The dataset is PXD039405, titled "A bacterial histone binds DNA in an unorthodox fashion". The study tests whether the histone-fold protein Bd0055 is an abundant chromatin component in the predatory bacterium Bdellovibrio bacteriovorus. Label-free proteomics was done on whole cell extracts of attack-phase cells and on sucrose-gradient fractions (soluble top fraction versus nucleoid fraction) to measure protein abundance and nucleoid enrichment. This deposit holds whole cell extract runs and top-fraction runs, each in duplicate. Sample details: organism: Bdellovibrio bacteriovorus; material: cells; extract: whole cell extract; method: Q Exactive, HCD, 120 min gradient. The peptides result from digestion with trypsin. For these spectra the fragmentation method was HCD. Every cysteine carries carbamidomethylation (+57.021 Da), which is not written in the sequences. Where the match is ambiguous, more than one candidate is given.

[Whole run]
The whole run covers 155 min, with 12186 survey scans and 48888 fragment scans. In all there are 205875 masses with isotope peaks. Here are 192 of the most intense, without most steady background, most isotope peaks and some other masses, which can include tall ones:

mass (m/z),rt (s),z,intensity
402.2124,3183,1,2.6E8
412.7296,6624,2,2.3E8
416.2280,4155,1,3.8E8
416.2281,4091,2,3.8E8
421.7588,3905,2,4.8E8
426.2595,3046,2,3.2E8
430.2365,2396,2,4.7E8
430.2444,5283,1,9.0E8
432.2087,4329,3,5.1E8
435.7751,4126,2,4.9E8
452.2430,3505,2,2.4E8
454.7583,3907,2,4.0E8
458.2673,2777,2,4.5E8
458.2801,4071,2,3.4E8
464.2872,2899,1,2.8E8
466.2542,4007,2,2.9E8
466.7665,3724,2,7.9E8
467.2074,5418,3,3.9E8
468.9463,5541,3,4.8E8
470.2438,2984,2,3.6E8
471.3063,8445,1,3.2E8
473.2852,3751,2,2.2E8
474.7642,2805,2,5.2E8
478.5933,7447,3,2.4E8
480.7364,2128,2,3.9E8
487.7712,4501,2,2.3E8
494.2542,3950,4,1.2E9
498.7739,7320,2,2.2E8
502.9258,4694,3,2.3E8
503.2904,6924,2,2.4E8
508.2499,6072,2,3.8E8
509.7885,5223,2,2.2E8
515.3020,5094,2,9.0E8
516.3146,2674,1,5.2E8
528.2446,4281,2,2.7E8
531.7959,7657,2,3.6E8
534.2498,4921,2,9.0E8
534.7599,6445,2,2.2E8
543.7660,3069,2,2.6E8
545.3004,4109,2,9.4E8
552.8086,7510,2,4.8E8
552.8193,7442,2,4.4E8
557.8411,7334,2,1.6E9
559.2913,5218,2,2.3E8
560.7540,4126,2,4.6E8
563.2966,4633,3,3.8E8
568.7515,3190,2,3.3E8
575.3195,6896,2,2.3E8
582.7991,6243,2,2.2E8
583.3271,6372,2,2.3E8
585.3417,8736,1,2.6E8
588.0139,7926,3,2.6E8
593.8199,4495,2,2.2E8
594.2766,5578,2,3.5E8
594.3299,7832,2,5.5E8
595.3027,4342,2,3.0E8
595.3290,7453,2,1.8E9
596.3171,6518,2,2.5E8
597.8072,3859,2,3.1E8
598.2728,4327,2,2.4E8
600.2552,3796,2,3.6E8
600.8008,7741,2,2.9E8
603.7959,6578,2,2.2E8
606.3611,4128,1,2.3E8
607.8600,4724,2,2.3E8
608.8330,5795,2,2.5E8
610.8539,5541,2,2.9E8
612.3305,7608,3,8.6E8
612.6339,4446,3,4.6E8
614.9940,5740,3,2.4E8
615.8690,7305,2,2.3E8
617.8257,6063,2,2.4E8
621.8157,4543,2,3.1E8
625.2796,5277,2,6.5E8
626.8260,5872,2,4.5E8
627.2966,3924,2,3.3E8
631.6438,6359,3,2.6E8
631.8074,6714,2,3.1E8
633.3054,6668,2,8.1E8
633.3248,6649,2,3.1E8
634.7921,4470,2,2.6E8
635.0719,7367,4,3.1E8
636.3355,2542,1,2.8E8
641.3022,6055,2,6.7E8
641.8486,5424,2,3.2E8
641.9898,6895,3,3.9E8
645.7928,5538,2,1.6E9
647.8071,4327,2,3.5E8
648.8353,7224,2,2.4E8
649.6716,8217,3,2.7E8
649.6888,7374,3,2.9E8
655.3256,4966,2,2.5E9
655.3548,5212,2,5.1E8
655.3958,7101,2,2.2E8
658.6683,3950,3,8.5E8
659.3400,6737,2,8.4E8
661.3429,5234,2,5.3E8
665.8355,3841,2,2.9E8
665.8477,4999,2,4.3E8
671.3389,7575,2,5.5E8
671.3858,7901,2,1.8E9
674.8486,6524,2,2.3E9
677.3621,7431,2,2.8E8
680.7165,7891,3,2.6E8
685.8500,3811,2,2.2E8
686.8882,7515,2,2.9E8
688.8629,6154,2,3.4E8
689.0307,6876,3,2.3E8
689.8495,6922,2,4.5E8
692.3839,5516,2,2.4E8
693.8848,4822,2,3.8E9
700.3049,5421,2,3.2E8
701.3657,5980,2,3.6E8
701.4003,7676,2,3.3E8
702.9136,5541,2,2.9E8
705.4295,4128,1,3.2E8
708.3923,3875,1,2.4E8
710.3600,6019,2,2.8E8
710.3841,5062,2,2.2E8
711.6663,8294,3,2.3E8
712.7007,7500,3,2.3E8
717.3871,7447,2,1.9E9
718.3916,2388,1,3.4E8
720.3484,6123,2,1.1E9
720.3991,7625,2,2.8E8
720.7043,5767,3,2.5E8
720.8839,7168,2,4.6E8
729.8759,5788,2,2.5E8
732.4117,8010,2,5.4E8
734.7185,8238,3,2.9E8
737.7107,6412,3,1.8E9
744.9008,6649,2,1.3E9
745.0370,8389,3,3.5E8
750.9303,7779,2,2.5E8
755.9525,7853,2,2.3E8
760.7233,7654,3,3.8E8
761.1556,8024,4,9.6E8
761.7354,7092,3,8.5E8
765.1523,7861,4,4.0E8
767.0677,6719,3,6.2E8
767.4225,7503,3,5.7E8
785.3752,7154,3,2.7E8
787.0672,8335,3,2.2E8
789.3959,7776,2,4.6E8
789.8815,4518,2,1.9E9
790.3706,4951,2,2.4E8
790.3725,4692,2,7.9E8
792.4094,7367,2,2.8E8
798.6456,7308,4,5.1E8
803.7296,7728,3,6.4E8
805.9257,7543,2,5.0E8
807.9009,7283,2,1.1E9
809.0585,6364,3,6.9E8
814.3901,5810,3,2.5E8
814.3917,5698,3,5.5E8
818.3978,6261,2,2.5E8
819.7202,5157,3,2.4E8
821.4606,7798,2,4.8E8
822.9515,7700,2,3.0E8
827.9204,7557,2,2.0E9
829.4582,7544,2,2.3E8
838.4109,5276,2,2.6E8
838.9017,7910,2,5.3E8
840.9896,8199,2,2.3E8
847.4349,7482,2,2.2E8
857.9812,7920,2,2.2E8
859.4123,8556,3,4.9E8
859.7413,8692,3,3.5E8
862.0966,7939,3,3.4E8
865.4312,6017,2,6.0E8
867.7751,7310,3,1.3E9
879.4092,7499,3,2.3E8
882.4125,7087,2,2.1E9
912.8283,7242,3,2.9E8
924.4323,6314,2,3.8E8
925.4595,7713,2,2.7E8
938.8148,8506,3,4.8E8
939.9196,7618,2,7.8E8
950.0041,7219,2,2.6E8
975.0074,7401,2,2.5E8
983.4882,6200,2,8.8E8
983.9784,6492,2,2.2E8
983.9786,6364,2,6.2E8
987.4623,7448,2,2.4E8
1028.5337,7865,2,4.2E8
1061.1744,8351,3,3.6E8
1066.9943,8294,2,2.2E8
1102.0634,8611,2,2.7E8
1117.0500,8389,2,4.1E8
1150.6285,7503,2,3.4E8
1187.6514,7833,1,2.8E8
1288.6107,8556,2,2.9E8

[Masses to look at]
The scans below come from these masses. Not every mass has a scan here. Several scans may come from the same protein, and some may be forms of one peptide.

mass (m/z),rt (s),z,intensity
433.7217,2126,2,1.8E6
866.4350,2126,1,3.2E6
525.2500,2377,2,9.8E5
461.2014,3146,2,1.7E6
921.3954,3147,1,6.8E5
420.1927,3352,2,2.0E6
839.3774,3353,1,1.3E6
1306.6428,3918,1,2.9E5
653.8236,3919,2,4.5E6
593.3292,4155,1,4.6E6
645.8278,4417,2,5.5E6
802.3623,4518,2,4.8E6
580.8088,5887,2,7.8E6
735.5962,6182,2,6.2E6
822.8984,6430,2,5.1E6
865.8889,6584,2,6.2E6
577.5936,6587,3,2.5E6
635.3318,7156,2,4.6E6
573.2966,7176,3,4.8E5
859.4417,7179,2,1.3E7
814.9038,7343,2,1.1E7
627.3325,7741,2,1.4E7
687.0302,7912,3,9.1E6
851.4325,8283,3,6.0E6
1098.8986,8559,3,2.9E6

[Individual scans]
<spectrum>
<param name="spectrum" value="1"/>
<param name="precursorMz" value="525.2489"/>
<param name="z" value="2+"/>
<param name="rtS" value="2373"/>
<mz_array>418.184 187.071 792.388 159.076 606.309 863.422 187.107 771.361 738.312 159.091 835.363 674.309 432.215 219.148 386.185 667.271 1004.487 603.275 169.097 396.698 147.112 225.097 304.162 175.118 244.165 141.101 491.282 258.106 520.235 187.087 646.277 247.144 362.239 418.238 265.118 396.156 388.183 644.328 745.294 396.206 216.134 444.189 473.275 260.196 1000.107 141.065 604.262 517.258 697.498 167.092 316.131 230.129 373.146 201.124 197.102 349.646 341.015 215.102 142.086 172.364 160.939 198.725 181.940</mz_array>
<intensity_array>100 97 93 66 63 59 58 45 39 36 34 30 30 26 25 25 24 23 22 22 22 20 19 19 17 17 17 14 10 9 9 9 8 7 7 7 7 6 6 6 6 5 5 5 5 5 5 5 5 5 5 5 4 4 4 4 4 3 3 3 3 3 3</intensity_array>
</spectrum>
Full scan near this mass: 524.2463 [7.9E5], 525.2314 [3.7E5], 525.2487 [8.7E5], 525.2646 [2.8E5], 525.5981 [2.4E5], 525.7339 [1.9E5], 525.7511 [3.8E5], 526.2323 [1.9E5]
Peak annotations: y1 +K 147.11; y3 +SK 362.24; y4 +E 491.28; y5 +D 606.31; y6 +W 792.39; y6²⁺ 396.70; y7 +A 863.42; y7²⁺ 432.22; b2 +DA 187.07; b3 +A 258.11; b4 +W 444.19; y4-H2O 473.28; y6-NH3²⁺ 388.18; a2 159.08; int(SK) 216.13; Imm-W 159.09
Ranked matches:
1. DAAWDESKK, 0.99
Source protein: L-glutamate gamma-semialdehyde dehydrogenase (putA, Q6MNK1)

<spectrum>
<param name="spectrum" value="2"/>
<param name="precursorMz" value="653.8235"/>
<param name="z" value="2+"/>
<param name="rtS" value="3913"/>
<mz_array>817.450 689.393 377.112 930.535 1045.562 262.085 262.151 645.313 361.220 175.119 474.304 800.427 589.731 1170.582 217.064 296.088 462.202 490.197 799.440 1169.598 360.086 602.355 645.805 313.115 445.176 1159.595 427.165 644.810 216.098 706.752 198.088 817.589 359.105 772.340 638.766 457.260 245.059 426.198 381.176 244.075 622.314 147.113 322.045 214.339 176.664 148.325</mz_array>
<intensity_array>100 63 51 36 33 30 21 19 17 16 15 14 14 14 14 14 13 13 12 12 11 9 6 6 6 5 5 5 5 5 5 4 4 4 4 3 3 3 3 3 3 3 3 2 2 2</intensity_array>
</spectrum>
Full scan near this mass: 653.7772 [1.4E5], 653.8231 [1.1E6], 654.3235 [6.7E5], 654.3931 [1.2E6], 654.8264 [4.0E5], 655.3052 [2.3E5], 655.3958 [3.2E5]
Peak annotations: y1 +R 175.12; y2 +S 262.15; y3 +V 361.22; y4 +I 474.30; y5 +Q 602.36; y6 +S 689.39; y7 +Q 817.45; y8 +I 930.54; y9 +D 1045.56; y10 +N 1159.60; b2 +M[Oxidation]N 262.09; b3 +D 377.11; b4 +I 490.20; y7-H2O 799.44; y7-NH3 800.43; y8-NH3²⁺ 457.26; b2-CH4SO 198.09; b2-H2O 244.08; b2-NH3 245.06; b3-CH4SO 313.12; b3-H2O 359.11; b3-NH3 360.09; b4-CH4SO 426.20; a4 462.20; precursor-NH3²⁺ 645.31; int(QS) 216.10
Ranked matches:
1. M[Oxidation]NDIQSQIVSR, 0.99
Source protein: L-glutamate gamma-semialdehyde dehydrogenase (putA, Q6MNK1)

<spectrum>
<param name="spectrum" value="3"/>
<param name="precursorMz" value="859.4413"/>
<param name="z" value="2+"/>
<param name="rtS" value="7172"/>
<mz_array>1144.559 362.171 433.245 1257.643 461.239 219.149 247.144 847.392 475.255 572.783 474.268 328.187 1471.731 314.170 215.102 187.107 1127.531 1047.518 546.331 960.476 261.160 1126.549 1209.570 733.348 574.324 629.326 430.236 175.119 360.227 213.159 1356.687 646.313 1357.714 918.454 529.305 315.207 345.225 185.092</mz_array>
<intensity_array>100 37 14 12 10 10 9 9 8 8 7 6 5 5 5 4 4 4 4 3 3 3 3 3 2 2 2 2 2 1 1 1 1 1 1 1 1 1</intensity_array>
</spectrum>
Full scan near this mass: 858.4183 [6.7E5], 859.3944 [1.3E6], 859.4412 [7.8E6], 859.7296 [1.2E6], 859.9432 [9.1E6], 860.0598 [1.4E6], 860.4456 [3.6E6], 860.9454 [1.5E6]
Peak annotations: y1 +R 175.12; y3 +VA 345.23; y4 +E 474.27; y6 +GD 646.31; y7 +S 733.35; y8 +N 847.39; y9 +I 960.48; y11 +PS 1144.56; y11²⁺ 572.78; y12 +L 1257.64; y12²⁺ 629.33; y14 +DV 1471.73; b2 +FV 247.14; b3 +D 362.17; b4 +V 461.24; b5 +L 574.32; y11-H2O 1126.55; y11-NH3 1127.53; a2 219.15; a4 433.25; a5 546.33; int(PS) 185.09; int(VD-CO) 187.11; int(VL) 213.16; int(VD) 215.10; int(VDV) 314.17; int(DVL) 328.19
Ranked matches:
1. FVDVLPSINSGDEVAR, 0.99
Source protein: L-glutamate gamma-semialdehyde dehydrogenase (putA, Q6MNK1)

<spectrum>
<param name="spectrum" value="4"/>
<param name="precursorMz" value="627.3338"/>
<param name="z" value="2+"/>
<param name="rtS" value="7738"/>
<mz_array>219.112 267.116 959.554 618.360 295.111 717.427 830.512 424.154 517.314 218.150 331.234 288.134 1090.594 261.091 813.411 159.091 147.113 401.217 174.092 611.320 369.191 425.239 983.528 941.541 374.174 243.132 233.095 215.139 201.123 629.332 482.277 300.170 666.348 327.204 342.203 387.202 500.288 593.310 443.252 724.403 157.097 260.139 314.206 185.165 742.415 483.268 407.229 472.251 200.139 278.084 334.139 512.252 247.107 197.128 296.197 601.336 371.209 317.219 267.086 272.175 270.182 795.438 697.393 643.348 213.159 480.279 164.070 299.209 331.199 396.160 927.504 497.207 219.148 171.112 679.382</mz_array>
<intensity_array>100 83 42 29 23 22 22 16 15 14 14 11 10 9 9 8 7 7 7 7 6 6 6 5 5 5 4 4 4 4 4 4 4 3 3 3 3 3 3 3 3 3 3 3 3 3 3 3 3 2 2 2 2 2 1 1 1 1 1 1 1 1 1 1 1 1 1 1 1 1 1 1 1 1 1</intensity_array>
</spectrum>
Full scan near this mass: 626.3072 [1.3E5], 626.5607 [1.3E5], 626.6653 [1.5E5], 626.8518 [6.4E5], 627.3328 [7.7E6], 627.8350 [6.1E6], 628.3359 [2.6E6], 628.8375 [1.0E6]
Peak annotations: y1 +K 147.11; y2 +A 218.15; y3 +L 331.23; y4 +W 517.31; y5 +T 618.36; y6 +V 717.43; y7 +L 830.51; y8 +E 959.55; y8²⁺ 480.28; y9 +M 1090.59; b2 +YM 295.11; b3 +E 424.15; y2-H2O 200.14; y2-NH3 201.12; y3-NH3 314.21; y4-NH3 500.29; y5-NH3 601.34; y8-H2O 941.54; a2 267.12; a3 396.16; int(LV-CO) 185.17; int(LV) 213.16; int(EL-CO) 215.14; int(ME-CO) 233.10; int(EL) 243.13; int(TW-CO) 260.14; int(ME) 261.09; int(WL-CO) 272.18; int(TW) 288.13; int(WL) 300.17; int(ELV) 342.20; int(VTW-H2O) 369.19; int(WLA) 371.21; int(MEL) 374.17; int(VTW) 387.20; int(TWL) 401.22; int(ELVT) 443.25; Imm-W 159.09
Ranked matches:
1. YMELVTWLAK, 0.99
Source protein: L-glutamate gamma-semialdehyde dehydrogenase (putA, Q6MNK1)

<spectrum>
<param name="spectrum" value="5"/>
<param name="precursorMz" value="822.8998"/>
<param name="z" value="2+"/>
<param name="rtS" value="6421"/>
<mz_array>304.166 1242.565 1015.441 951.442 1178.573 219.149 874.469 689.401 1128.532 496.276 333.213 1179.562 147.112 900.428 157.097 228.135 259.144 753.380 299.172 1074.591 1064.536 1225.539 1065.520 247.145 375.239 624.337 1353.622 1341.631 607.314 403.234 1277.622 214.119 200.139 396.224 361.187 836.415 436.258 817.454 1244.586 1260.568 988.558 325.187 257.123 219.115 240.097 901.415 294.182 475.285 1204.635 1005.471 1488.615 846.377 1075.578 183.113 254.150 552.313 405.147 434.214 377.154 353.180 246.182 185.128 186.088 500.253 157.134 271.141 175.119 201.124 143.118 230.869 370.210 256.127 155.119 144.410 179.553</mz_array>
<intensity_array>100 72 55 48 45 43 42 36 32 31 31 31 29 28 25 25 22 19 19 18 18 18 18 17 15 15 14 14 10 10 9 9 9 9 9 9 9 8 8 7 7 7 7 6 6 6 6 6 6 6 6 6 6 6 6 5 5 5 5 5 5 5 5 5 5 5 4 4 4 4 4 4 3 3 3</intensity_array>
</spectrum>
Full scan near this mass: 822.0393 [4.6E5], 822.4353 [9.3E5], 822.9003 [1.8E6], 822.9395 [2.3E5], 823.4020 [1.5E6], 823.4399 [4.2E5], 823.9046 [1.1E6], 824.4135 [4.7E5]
Peak annotations: y1 +K 147.11; y2 +V 246.18; y3 +S 333.21; y4 +Y 496.28; y5 +Q 624.34; y6 +E 753.38; y8 +DM[Oxidation] 1015.44; y9 +L 1128.53; y10 +N 1242.57; y11 +V 1341.63; b2 +GV 157.10; b3 +F 304.17; b4 +V 403.23; y5-NH3 607.31; y7-CH4SO 836.42; y8-CH4SO 951.44; y10-CH4SO 1178.57; y10-NH3 1225.54; b5-NH3 500.25; a4 375.24; int(NL-CO) 200.14; int(VN) 214.12; int(VF-CO) 219.15; int(NL) 228.14; int(VF) 247.15; int(FVN) 361.19; int(M[Oxidation]EQ) 405.15
Ranked matches:
1. GVFVNLDM[Oxidation]EQYSVK, 0.99
Source protein: L-glutamate gamma-semialdehyde dehydrogenase (putA, Q6MNK1)

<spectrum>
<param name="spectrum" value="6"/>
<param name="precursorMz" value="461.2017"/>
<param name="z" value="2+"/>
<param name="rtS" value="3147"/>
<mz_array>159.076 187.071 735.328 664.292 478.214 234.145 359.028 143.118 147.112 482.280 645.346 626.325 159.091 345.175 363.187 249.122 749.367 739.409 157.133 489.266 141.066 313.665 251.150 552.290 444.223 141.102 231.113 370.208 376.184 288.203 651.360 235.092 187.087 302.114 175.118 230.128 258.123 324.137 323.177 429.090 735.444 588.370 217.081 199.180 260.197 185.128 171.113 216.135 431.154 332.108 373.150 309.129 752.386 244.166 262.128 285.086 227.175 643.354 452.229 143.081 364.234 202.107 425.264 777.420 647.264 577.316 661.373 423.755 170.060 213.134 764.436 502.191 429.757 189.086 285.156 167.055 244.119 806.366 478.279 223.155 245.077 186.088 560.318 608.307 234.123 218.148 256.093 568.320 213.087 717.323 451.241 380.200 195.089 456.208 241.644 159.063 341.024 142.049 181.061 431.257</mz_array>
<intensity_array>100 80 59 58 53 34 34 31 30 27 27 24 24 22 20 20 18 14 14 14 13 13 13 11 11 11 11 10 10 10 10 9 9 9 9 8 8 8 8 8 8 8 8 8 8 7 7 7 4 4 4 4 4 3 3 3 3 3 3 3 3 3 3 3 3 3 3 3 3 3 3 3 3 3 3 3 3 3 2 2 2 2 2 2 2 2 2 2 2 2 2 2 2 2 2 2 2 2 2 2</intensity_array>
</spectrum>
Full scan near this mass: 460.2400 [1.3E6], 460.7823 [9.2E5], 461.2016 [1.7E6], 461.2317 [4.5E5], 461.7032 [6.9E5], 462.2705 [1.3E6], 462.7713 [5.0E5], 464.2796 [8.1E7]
Relative to scan 1, this peptide measures about 128.09 Da lighter. Recurring here: that scan's b2 and y1. Shifted by that mass: that scan's y3 to 234.15 (y2 here), y4 to 363.19 (y3 here), y5 to 478.21 (y4 here), y6 to 664.29 (y5 here), y7 to 735.33 (y6 here).
Peak annotations: y1 +K 147.11; y2 +S 234.15; y3 +E 363.19; y4 +D 478.21; y5 +W 664.29; y6 +A 735.33; y7 +A 806.37; b2 +DA 187.07; y2-H2O 216.14; y3-H2O 345.18; y5-NH3 647.26; y5-NH3²⁺ 324.14; y6-H2O 717.32; a2 159.08; int(AA) 143.08; int(ES-CO) 189.09; int(ES) 217.08; int(AW-CO) 230.13; int(DE) 245.08; int(AW) 258.12; int(WD) 302.11; int(DES) 332.11; int(AWD) 373.15; int(WDE) 431.15; int(AWDE) 502.19; Imm-W 159.09
Ranked matches:
1. DAAWDESK, 0.99
Source protein: L-glutamate gamma-semialdehyde dehydrogenase (putA, Q6MNK1)

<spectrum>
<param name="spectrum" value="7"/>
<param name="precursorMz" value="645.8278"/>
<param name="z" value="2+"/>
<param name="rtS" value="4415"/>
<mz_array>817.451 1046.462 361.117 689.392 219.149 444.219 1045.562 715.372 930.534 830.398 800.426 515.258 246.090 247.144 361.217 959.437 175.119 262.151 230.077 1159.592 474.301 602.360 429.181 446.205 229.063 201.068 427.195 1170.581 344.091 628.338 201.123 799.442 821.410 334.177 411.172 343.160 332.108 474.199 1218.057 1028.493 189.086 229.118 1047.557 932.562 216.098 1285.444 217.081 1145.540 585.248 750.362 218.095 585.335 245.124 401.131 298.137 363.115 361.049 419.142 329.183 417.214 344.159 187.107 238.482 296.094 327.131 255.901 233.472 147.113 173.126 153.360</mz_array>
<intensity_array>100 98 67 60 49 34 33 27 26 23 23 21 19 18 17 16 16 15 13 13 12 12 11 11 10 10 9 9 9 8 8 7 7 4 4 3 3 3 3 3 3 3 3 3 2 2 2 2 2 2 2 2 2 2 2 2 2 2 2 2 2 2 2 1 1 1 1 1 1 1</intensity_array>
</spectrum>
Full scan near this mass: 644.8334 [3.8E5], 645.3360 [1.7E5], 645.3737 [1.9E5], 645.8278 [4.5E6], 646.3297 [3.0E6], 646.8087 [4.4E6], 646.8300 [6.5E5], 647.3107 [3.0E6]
Compared with scan 2, the neutral mass is about 15.99 Da lighter. The peaks in common include that scan's y3, y4, y5, y6, y7, y8, y9 and y10. Moved by the same mass: scan 2's b2 to 246.09, b3 to 361.12, b4 to 474.20.
Peak annotations: y1 +R 175.12; y2 +S 262.15; y3 +V 361.22; y4 +I 474.30; y5 +Q 602.36; y6 +S 689.39; y7 +Q 817.45; y8 +I 930.53; y9 +D 1045.56; y10 +N 1159.59; b2 +MN 246.09; b3 +D 361.12; b4 +I 474.20; y2-NH3 245.12; y5-NH3 585.34; y7-H2O 799.44; y7-NH3 800.43; b2-NH3 229.06; b3-NH3 344.09; a2 218.10; a4 446.21; int(VS) 187.11; int(DI-CO) 201.12; int(QS) 216.10; int(DI) 229.12; int(ND) 230.08; int(IQS) 329.18; int(NDI) 343.16
Ranked matches:
1. MNDIQSQIVSR, 0.99
Source protein: L-glutamate gamma-semialdehyde dehydrogenase (putA, Q6MNK1)
Another precursor seems to contribute: FVSEDSLAPGDR (2+, m/z 646.81): b2 247.14; b3 334.18; y4 444.22; y5 515.26; y6 628.34; y7 715.37; y8 830.40; y9 959.44; y11 1145.54

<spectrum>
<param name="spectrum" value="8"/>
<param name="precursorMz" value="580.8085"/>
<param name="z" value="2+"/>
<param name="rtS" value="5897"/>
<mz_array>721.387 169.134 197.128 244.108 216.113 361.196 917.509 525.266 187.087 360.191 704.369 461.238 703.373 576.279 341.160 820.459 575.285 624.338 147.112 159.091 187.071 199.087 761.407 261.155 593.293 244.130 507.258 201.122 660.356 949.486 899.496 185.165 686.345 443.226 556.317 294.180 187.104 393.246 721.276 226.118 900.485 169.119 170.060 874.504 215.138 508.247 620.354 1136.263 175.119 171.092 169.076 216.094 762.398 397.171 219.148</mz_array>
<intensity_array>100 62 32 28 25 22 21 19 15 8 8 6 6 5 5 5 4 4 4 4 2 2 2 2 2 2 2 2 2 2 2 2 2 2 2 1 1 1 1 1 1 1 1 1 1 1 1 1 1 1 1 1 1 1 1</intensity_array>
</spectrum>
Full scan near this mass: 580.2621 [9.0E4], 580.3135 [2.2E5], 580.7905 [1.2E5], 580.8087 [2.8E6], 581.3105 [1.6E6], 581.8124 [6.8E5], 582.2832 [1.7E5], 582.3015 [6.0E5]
Peak annotations: y1 +K 147.11; y2 +N 261.16; y4 +YT 525.27; y5 +V 624.34; y6 +P 721.39; y6²⁺ 361.20; y7 +V 820.46; y8 +P 917.51; b2 +GW 244.11; b3 +P 341.16; y2-NH3 244.13; y4-H2O 507.26; y6-H2O 703.37; y6-NH3 704.37; y8-H2O 899.50; y8-NH3 900.49; a2 216.11; int(PV-CO) 169.13; int(PV) 197.13; int(PVP) 294.18; int(PVY) 360.19; int(PVPV) 393.25; int(PVYT) 461.24; int(PVPVY) 556.32; int(PVYTN) 575.29; Imm-W 159.09
Ranked matches:
1. GWPVPVYTNK, 0.99
Source protein: L-glutamate gamma-semialdehyde dehydrogenase (putA, Q6MNK1)

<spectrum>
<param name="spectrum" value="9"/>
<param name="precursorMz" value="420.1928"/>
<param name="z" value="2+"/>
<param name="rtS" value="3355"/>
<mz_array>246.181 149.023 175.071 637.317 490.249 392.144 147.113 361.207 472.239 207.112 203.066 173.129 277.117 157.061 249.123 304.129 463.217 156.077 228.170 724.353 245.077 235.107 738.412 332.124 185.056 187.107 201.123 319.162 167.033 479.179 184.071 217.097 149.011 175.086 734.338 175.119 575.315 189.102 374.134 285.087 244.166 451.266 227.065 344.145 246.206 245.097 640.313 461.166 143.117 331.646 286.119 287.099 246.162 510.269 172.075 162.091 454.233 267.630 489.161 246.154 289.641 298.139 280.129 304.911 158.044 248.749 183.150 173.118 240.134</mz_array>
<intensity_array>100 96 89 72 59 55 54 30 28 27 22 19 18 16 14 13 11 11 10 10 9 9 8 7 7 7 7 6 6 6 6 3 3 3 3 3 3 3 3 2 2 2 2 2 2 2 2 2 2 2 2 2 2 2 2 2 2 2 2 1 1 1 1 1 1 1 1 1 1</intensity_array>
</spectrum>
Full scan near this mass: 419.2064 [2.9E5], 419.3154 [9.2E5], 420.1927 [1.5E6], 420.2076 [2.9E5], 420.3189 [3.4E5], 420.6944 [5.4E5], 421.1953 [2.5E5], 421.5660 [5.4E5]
Peak annotations: y1 +K 147.11; y2 +V 246.18; y3 +D 361.21; y4 +E 490.25; y5 +F 637.32; y5²⁺ 319.16; y6 +S 724.35; b2 +DS 203.07; b4 +FE 479.18; y2-H2O 228.17; y4-H2O 472.24; b2-H2O 185.06; b3-H2O 332.12; b4-H2O 461.17; a2 175.07; int(SF-CO) 207.11; int(SF-H2O) 217.10; int(ED-H2O) 227.07; int(SF) 235.11; int(ED) 245.08; int(FE-CO) 249.12; int(FE) 277.12; int(EDV) 344.15; int(FED-H2O) 374.13; int(FED) 392.14
Ranked matches:
1. DSFEDVK, 0.99
Source protein: L-glutamate gamma-semialdehyde dehydrogenase (putA, Q6MNK1)

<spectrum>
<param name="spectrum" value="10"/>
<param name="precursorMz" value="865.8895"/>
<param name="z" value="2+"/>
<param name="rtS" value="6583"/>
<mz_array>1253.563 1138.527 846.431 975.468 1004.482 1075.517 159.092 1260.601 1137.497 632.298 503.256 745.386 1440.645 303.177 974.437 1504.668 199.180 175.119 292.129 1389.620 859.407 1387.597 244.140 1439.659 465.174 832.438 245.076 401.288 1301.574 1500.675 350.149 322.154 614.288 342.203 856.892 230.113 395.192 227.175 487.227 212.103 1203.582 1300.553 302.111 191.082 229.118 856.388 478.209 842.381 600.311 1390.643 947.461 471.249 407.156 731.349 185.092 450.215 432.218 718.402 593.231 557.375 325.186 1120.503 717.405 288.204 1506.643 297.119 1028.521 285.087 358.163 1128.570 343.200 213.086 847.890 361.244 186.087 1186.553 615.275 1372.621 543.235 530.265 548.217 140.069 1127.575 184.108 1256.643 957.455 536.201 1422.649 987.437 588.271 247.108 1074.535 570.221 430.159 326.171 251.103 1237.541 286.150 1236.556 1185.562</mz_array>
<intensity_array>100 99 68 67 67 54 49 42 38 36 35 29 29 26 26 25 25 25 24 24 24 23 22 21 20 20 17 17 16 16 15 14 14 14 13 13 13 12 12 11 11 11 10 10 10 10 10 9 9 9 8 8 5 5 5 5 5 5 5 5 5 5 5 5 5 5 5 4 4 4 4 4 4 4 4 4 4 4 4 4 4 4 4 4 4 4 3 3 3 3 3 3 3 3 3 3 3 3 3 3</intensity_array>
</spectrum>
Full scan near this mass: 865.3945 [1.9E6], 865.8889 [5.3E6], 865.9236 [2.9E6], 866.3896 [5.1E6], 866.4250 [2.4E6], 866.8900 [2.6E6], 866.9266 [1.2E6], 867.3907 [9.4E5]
Peak annotations: y1 +R 175.12; y2 +Q 303.18; y3 +E 432.22; y4 +A 503.26; y5 +E 632.30; y6 +I 745.39; y7 +T 846.43; y8 +E 975.47; y9 +Y 1138.53; y10 +D 1253.56; b3 +GAY 292.13; b4 +W 478.21; b5 +D 593.23; y2-NH3 286.15; y5-H2O 614.29; y5-NH3 615.28; y8-H2O 957.46; a4 450.22; int(WD) 302.11; int(YW-CO) 322.15; int(YW) 350.15; int(YWD) 465.17; Imm-W 159.09
Ranked matches:
1. GAYWDYETIEAEQR, 0.99
Source protein: L-glutamate gamma-semialdehyde dehydrogenase (putA, Q6MNK1)

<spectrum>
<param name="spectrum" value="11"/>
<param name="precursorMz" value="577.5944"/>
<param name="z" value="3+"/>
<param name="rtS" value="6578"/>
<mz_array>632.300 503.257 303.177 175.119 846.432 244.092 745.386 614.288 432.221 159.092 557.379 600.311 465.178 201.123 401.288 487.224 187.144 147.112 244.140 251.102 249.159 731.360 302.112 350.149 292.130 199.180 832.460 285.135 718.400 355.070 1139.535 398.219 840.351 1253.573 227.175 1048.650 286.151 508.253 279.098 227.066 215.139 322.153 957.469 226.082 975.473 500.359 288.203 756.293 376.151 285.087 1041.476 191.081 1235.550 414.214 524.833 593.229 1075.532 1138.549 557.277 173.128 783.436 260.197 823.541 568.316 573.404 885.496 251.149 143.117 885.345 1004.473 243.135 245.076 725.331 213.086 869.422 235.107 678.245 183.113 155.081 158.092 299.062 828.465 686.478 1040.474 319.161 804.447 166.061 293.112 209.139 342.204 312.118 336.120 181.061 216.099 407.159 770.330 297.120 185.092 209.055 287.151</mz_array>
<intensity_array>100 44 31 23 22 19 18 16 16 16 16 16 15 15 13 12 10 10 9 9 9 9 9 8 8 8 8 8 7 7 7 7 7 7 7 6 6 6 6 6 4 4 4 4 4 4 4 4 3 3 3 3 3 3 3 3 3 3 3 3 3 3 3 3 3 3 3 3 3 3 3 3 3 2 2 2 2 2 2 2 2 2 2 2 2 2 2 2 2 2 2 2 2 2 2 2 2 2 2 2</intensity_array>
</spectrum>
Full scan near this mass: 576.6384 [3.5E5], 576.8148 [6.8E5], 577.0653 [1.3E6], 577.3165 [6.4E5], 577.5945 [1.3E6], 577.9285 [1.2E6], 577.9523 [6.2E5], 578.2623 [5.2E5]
Same neutral mass as scan 10, in a different charge state and at about the same time. The peaks in common include that scan's y3, y4, y5, y6, y7, y8, y9 and y10.
Peak annotations: y1 +R 175.12; y2 +Q 303.18; y3 +E 432.22; y4 +A 503.26; y5 +E 632.30; y6 +I 745.39; y7 +T 846.43; y8 +E 975.47; y9 +Y 1138.55; y10 +D 1253.57; b3 +GAY 292.13; b5 +WD 593.23; b6 +Y 756.29; b7 +E 885.35; y1-NH3 158.09; y2-NH3 286.15; y3-H2O 414.21; y5-H2O 614.29; y8-H2O 957.47; y10-H2O 1235.55; int(TI-CO) 187.14; int(TI) 215.14; int(AY) 235.11; int(IE) 243.14; int(DY-CO) 251.10; int(DY) 279.10; int(YE) 293.11; int(WD) 302.11; int(YW-CO) 322.15; int(YW) 350.15; int(YWD) 465.18; Imm-W 159.09
Ranked matches:
1. GAYWDYETIEAEQR, 0.99
Source protein: L-glutamate gamma-semialdehyde dehydrogenase (putA, Q6MNK1)

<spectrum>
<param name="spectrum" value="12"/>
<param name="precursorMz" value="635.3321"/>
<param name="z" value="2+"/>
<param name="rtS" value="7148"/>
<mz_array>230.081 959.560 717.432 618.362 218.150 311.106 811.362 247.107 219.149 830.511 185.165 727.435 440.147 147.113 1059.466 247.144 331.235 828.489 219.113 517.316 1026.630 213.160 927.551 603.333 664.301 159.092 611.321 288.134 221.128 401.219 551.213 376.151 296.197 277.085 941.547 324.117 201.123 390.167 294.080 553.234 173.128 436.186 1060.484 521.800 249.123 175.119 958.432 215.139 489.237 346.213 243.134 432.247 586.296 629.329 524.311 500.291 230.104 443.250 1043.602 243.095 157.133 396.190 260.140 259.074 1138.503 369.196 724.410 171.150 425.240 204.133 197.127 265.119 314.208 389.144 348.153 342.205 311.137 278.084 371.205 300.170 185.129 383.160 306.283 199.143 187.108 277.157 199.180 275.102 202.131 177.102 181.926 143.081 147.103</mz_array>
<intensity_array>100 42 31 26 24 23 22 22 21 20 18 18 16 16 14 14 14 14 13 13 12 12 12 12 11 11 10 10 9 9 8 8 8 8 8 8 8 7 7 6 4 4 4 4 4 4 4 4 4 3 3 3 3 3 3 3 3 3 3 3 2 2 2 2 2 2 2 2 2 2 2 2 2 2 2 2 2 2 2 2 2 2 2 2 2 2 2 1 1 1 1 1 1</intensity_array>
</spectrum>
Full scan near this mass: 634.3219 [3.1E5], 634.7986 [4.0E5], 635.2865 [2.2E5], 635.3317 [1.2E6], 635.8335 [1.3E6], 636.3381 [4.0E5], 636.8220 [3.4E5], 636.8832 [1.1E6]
Relative to scan 4, the neutral mass is about 16.00 Da heavier. Recurring here: that scan's y1, y2, y3, y4, y5, y6, y7 and y8. Shifted by that mass: scan 4's b2 to 311.11, b3 to 440.15.
Peak annotations: y1 +K 147.11; y2 +A 218.15; y3 +L 331.24; y4 +W 517.32; y5 +T 618.36; y6 +V 717.43; y7 +L 830.51; y8 +E 959.56; b2 +YM[Oxidation] 311.11; b3 +E 440.15; b4 +L 553.23; y2-NH3 201.12; y3-NH3 314.21; y4-NH3 500.29; y8-H2O 941.55; b2-CH4SO 247.11; b3-CH4SO 376.15; b4-CH4SO 489.24; precursor-CH4SO²⁺ 603.33; int(ELV) 342.21; int(M[Oxidation]EL) 390.17; int(TWL) 401.22; int(ELVT) 443.25; Imm-W 159.09
Ranked matches:
1. YM[Oxidation]ELVTWLAK, 0.98
Source protein: L-glutamate gamma-semialdehyde dehydrogenase (putA, Q6MNK1)

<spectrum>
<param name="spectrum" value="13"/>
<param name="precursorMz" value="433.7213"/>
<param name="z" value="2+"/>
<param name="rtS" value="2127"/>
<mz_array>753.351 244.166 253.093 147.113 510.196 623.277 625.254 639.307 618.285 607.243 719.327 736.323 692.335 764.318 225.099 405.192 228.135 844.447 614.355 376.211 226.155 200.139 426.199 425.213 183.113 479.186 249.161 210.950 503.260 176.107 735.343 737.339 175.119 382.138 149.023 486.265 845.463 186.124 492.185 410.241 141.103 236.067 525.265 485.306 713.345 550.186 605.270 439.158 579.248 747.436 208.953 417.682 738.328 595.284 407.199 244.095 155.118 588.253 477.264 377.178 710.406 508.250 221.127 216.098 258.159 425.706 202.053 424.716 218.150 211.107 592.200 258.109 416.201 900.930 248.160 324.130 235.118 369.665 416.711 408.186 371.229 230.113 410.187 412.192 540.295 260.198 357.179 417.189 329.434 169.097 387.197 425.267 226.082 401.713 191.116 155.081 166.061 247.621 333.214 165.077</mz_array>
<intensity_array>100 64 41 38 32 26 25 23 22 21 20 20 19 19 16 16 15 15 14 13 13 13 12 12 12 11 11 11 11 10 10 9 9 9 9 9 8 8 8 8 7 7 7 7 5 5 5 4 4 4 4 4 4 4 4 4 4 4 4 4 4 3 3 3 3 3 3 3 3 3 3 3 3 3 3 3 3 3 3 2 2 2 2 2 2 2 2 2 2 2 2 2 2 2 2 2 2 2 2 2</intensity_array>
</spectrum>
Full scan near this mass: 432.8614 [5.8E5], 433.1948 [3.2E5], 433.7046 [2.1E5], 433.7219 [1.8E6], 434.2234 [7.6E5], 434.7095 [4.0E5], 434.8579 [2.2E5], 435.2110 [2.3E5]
Peak annotations: y1 +K 147.11; y2 +P 244.17; y5 +GAL 485.31; y6 +E 614.36; y7²⁺ +H 376.21; b2 +DH 253.09; b3 +E 382.14; b4 +G 439.16; b5 +A 510.20; b6 +L 623.28; y2-H2O 226.16; b5-H2O 492.19; b6-H2O 605.27; a2 225.10; a6 595.28; precursor-H2O²⁺ 424.72; precursor-NH3²⁺ 425.21; int(EGA) 258.11; int(HEG) 324.13
Ranked matches:
1. DHEGALPK, 0.99
Source protein: L-glutamate gamma-semialdehyde dehydrogenase (putA, Q6MNK1)

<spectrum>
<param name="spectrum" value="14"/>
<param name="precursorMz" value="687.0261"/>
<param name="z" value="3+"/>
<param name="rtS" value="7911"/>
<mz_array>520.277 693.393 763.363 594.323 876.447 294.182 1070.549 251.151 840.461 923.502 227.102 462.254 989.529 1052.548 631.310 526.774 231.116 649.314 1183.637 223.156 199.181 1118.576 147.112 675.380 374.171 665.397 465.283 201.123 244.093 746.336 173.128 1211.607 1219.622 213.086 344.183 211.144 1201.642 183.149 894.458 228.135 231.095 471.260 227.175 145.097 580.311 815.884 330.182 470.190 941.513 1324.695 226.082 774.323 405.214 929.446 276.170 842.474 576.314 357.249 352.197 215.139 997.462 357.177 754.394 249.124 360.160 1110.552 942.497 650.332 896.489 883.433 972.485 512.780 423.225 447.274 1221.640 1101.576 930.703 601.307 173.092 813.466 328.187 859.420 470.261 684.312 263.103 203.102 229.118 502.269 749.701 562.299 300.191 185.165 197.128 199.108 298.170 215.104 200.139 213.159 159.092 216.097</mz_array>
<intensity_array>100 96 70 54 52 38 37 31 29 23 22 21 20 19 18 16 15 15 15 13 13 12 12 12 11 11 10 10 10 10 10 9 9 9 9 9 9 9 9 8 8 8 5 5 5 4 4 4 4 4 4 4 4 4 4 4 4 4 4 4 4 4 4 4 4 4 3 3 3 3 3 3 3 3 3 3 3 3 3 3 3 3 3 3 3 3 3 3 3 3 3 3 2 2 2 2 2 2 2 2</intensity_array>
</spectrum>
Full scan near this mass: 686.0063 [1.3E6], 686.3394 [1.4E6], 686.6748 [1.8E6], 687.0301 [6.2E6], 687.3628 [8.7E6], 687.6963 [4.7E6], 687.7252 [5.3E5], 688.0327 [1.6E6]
Peak annotations: y1 +K 147.11; y2 +F 294.18; y3 +E 423.23; y4 +P 520.28; y5 +E 649.31; y6 +N 763.36; y7 +I 876.45; y8 +L 989.53; y9 +E 1118.58; y10 +T 1219.62; b2 +HL 251.15; b3 +T 352.20; b4 +L 465.28; b5 +E 594.32; b6 +V 693.39; b7 +F 840.46; b8 +T 941.51; b8²⁺ 471.26; b9 +E 1070.55; b10 +L 1183.64; y2-H2O 276.17; y3-H2O 405.21; y4-H2O 502.27; y5-H2O 631.31; y6-NH3 746.34; y7-NH3 859.42; y10-H2O²⁺ 601.31; b4-H2O 447.27; b5-H2O 576.31; b6-H2O 675.38; b8-H2O 923.50; b8-H2O²⁺ 462.25; b9-H2O 1052.55; b9-H2O²⁺ 526.77; a2 223.16; a6 665.40; int(LT-H2O) 197.13; int(EP-CO) 199.11; int(LI-CO) 199.18; int(IN-CO) 200.14; int(EV-CO) 201.12; int(LT) 215.14; int(NE-CO) 216.10; int(NE-H2O) 226.08; int(EP) 227.10; int(LI) 227.18; int(IN) 228.14; int(EV) 229.12; int(NE) 244.09; int(FT) 249.12; int(TLE) 344.18; int(INE) 357.18; int(PEF) 374.17; int(NEPE) 470.19; int(ELIN) 470.26
Ranked matches:
1. HLTLEVFTELINEPEFK, 0.90
Source protein: L-glutamate gamma-semialdehyde dehydrogenase (putA, Q6MNK1)

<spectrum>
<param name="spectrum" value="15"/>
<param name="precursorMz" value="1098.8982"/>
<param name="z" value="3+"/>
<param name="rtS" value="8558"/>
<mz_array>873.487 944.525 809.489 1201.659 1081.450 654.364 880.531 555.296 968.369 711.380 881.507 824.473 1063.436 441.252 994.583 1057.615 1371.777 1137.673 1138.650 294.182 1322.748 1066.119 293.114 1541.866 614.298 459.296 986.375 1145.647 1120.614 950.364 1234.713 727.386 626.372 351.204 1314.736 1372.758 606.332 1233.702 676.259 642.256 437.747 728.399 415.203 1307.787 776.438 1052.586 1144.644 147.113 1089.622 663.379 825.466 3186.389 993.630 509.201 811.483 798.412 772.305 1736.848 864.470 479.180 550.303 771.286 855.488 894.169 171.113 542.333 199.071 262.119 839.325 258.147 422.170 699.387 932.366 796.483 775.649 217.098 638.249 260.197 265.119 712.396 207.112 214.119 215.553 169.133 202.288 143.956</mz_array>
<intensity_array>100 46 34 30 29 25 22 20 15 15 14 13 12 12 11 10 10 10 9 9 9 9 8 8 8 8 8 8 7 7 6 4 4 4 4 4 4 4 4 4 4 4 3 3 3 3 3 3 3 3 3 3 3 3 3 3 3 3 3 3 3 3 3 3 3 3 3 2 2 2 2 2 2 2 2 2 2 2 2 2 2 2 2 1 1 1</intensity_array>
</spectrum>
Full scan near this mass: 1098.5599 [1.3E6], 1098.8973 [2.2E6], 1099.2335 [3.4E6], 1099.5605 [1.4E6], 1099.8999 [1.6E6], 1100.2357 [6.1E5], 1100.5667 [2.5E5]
Peak annotations: y1 +K 147.11; y2 +I 260.20; y5 +AGA 459.30; y6 +M[Oxidation] 606.33; y8 +GL 776.44; y9 +P 873.49; y10 +A 944.53; y11 +L 1057.62; y12 +S 1144.64; y13 +G 1201.66; y14 +L 1314.74; y15 +G 1371.78; y17 +GL 1541.87; y26²⁺ 1233.70; b2 +EY 293.11; b6 771.29; b9 +GGT 986.38; y6-CH4SO 542.33; y9-CH4SO 809.49; y10-CH4SO 880.53; y13-CH4SO 1137.67; y23-NH3²⁺ 1089.62; y24-H2O²⁺ 1145.65; b3-H2O 422.17; b4-H2O 509.20; b5-H2O 638.25; b9-H2O 968.37; b10-H2O 1081.45; a2 265.12; int(GL) 171.11; int(NV) 214.12; int(LGS) 258.15; int(FN) 262.12; int(PPV) 294.18; int(PGLM[Oxidation]) 415.20; int(PPVF) 441.25; int(FSED) 479.18; int(PPVFN) 555.30; int(PPVFNV) 654.36
Ranked matches:
1. EYFSEDGGTLPPVFNVGLGLGSLAPGLM[Oxidation]AGAIK selected as M+1, 0.98
Source protein: L-glutamate gamma-semialdehyde dehydrogenase (putA, Q6MNK1)

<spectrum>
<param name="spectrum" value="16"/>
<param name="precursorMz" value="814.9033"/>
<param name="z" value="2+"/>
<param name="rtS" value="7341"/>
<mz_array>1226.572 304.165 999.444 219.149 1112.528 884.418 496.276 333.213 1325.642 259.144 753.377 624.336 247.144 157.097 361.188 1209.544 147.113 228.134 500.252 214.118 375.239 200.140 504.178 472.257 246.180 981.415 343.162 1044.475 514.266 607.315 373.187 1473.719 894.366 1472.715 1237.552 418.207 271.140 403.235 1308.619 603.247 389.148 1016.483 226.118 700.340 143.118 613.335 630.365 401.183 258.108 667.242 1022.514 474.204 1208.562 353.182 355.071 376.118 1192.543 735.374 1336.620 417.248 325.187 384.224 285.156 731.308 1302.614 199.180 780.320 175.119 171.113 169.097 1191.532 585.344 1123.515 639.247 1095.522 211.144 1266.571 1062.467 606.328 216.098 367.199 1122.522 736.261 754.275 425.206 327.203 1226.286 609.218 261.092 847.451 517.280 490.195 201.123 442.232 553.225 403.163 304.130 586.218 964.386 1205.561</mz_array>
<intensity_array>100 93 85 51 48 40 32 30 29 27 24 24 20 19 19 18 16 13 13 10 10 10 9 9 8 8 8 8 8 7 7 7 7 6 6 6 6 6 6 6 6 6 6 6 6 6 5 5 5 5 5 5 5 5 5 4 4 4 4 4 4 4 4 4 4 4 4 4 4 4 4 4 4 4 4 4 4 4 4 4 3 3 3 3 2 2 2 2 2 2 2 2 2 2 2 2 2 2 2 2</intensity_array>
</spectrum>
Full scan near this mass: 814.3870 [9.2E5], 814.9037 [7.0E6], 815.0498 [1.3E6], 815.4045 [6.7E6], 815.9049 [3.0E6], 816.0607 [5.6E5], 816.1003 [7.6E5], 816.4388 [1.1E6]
Against scan 5, the neutral mass is about 15.99 Da lighter. Shared peaks include that scan's b3, b4, y1, y2, y3, y4, y5 and y6. Moved by the same mass: that scan's y8 to 999.44, y9 to 1112.53, y10 to 1226.57, y11 to 1325.64.
Peak annotations: y1 +K 147.11; y2 +V 246.18; y3 +S 333.21; y4 +Y 496.28; y5 +Q 624.34; y6 +E 753.38; y7 +M 884.42; y8 +D 999.44; y9 +L 1112.53; y10 +N 1226.57; y11 +V 1325.64; y12 +F 1472.72; b2 +GV 157.10; b3 +F 304.17; b4 +V 403.24; b5 +N 517.28; b6 +L 630.37; y5-H2O 606.33; y6-H2O 735.37; y10-H2O 1208.56; y10-NH3 1209.54; y11-NH3 1308.62; b5-NH3 500.25; b6-NH3 613.34; a4 375.24; int(NL-CO) 200.14; int(VN) 214.12; int(VF-CO) 219.15; int(NL) 228.13; int(VF) 247.14; int(EQ) 258.11; int(ME) 261.09; int(VNL) 327.20; int(NLD) 343.16; int(FVN) 361.19; int(DME) 376.12; int(MEQ) 389.15; int(VNLD) 442.23; int(NLDM) 474.20; int(DMEQ) 504.18; y12 13C 1473.72
Ranked matches:
1. GVFVNLDMEQYSVK, 0.99
Source protein: L-glutamate gamma-semialdehyde dehydrogenase (putA, Q6MNK1)

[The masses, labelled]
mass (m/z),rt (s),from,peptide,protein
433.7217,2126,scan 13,DHEGALPK,putA
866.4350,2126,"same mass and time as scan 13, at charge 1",DHEGALPK,putA
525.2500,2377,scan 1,DAAWDESKK,putA
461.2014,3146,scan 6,DAAWDESK,putA
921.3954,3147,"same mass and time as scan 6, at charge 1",DAAWDESK,putA
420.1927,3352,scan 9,DSFEDVK,putA
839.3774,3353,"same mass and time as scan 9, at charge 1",DSFEDVK,putA
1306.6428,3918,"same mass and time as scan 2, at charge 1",M[Oxidation]NDIQSQIVSR,putA
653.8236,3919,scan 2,M[Oxidation]NDIQSQIVSR,putA
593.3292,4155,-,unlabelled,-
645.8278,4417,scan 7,MNDIQSQIVSR,putA
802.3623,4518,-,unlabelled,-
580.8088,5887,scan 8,GWPVPVYTNK,putA
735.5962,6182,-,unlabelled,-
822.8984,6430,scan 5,GVFVNLDM[Oxidation]EQYSVK,putA
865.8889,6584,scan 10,GAYWDYETIEAEQR,putA
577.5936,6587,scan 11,GAYWDYETIEAEQR,putA
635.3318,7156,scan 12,YM[Oxidation]ELVTWLAK,putA
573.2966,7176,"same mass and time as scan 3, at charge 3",FVDVLPSINSGDEVAR,putA
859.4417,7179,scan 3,FVDVLPSINSGDEVAR,putA
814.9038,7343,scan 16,GVFVNLDMEQYSVK,putA
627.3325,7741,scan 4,YMELVTWLAK,putA
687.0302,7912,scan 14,HLTLEVFTELINEPEFK,putA
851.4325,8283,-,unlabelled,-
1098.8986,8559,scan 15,EYFSEDGGTLPPVFNVGLGLGSLAPGLM[Oxidation]AGAIK selected as M+1,putA

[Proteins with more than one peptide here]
- Scans 1, 2, 3, 4, 5, 6, 7, 8, 9, 10, 11, 12, 13, 14, 15 and 16: 12 peptides of L-glutamate gamma-semialdehyde dehydrogenase (putA, Q6MNK1). These scans cover residues 1-11, 54-69, 73-105, 160-169, 183-190, 206-214, 231-261, 276-282 and 302-325 of its 982 residues.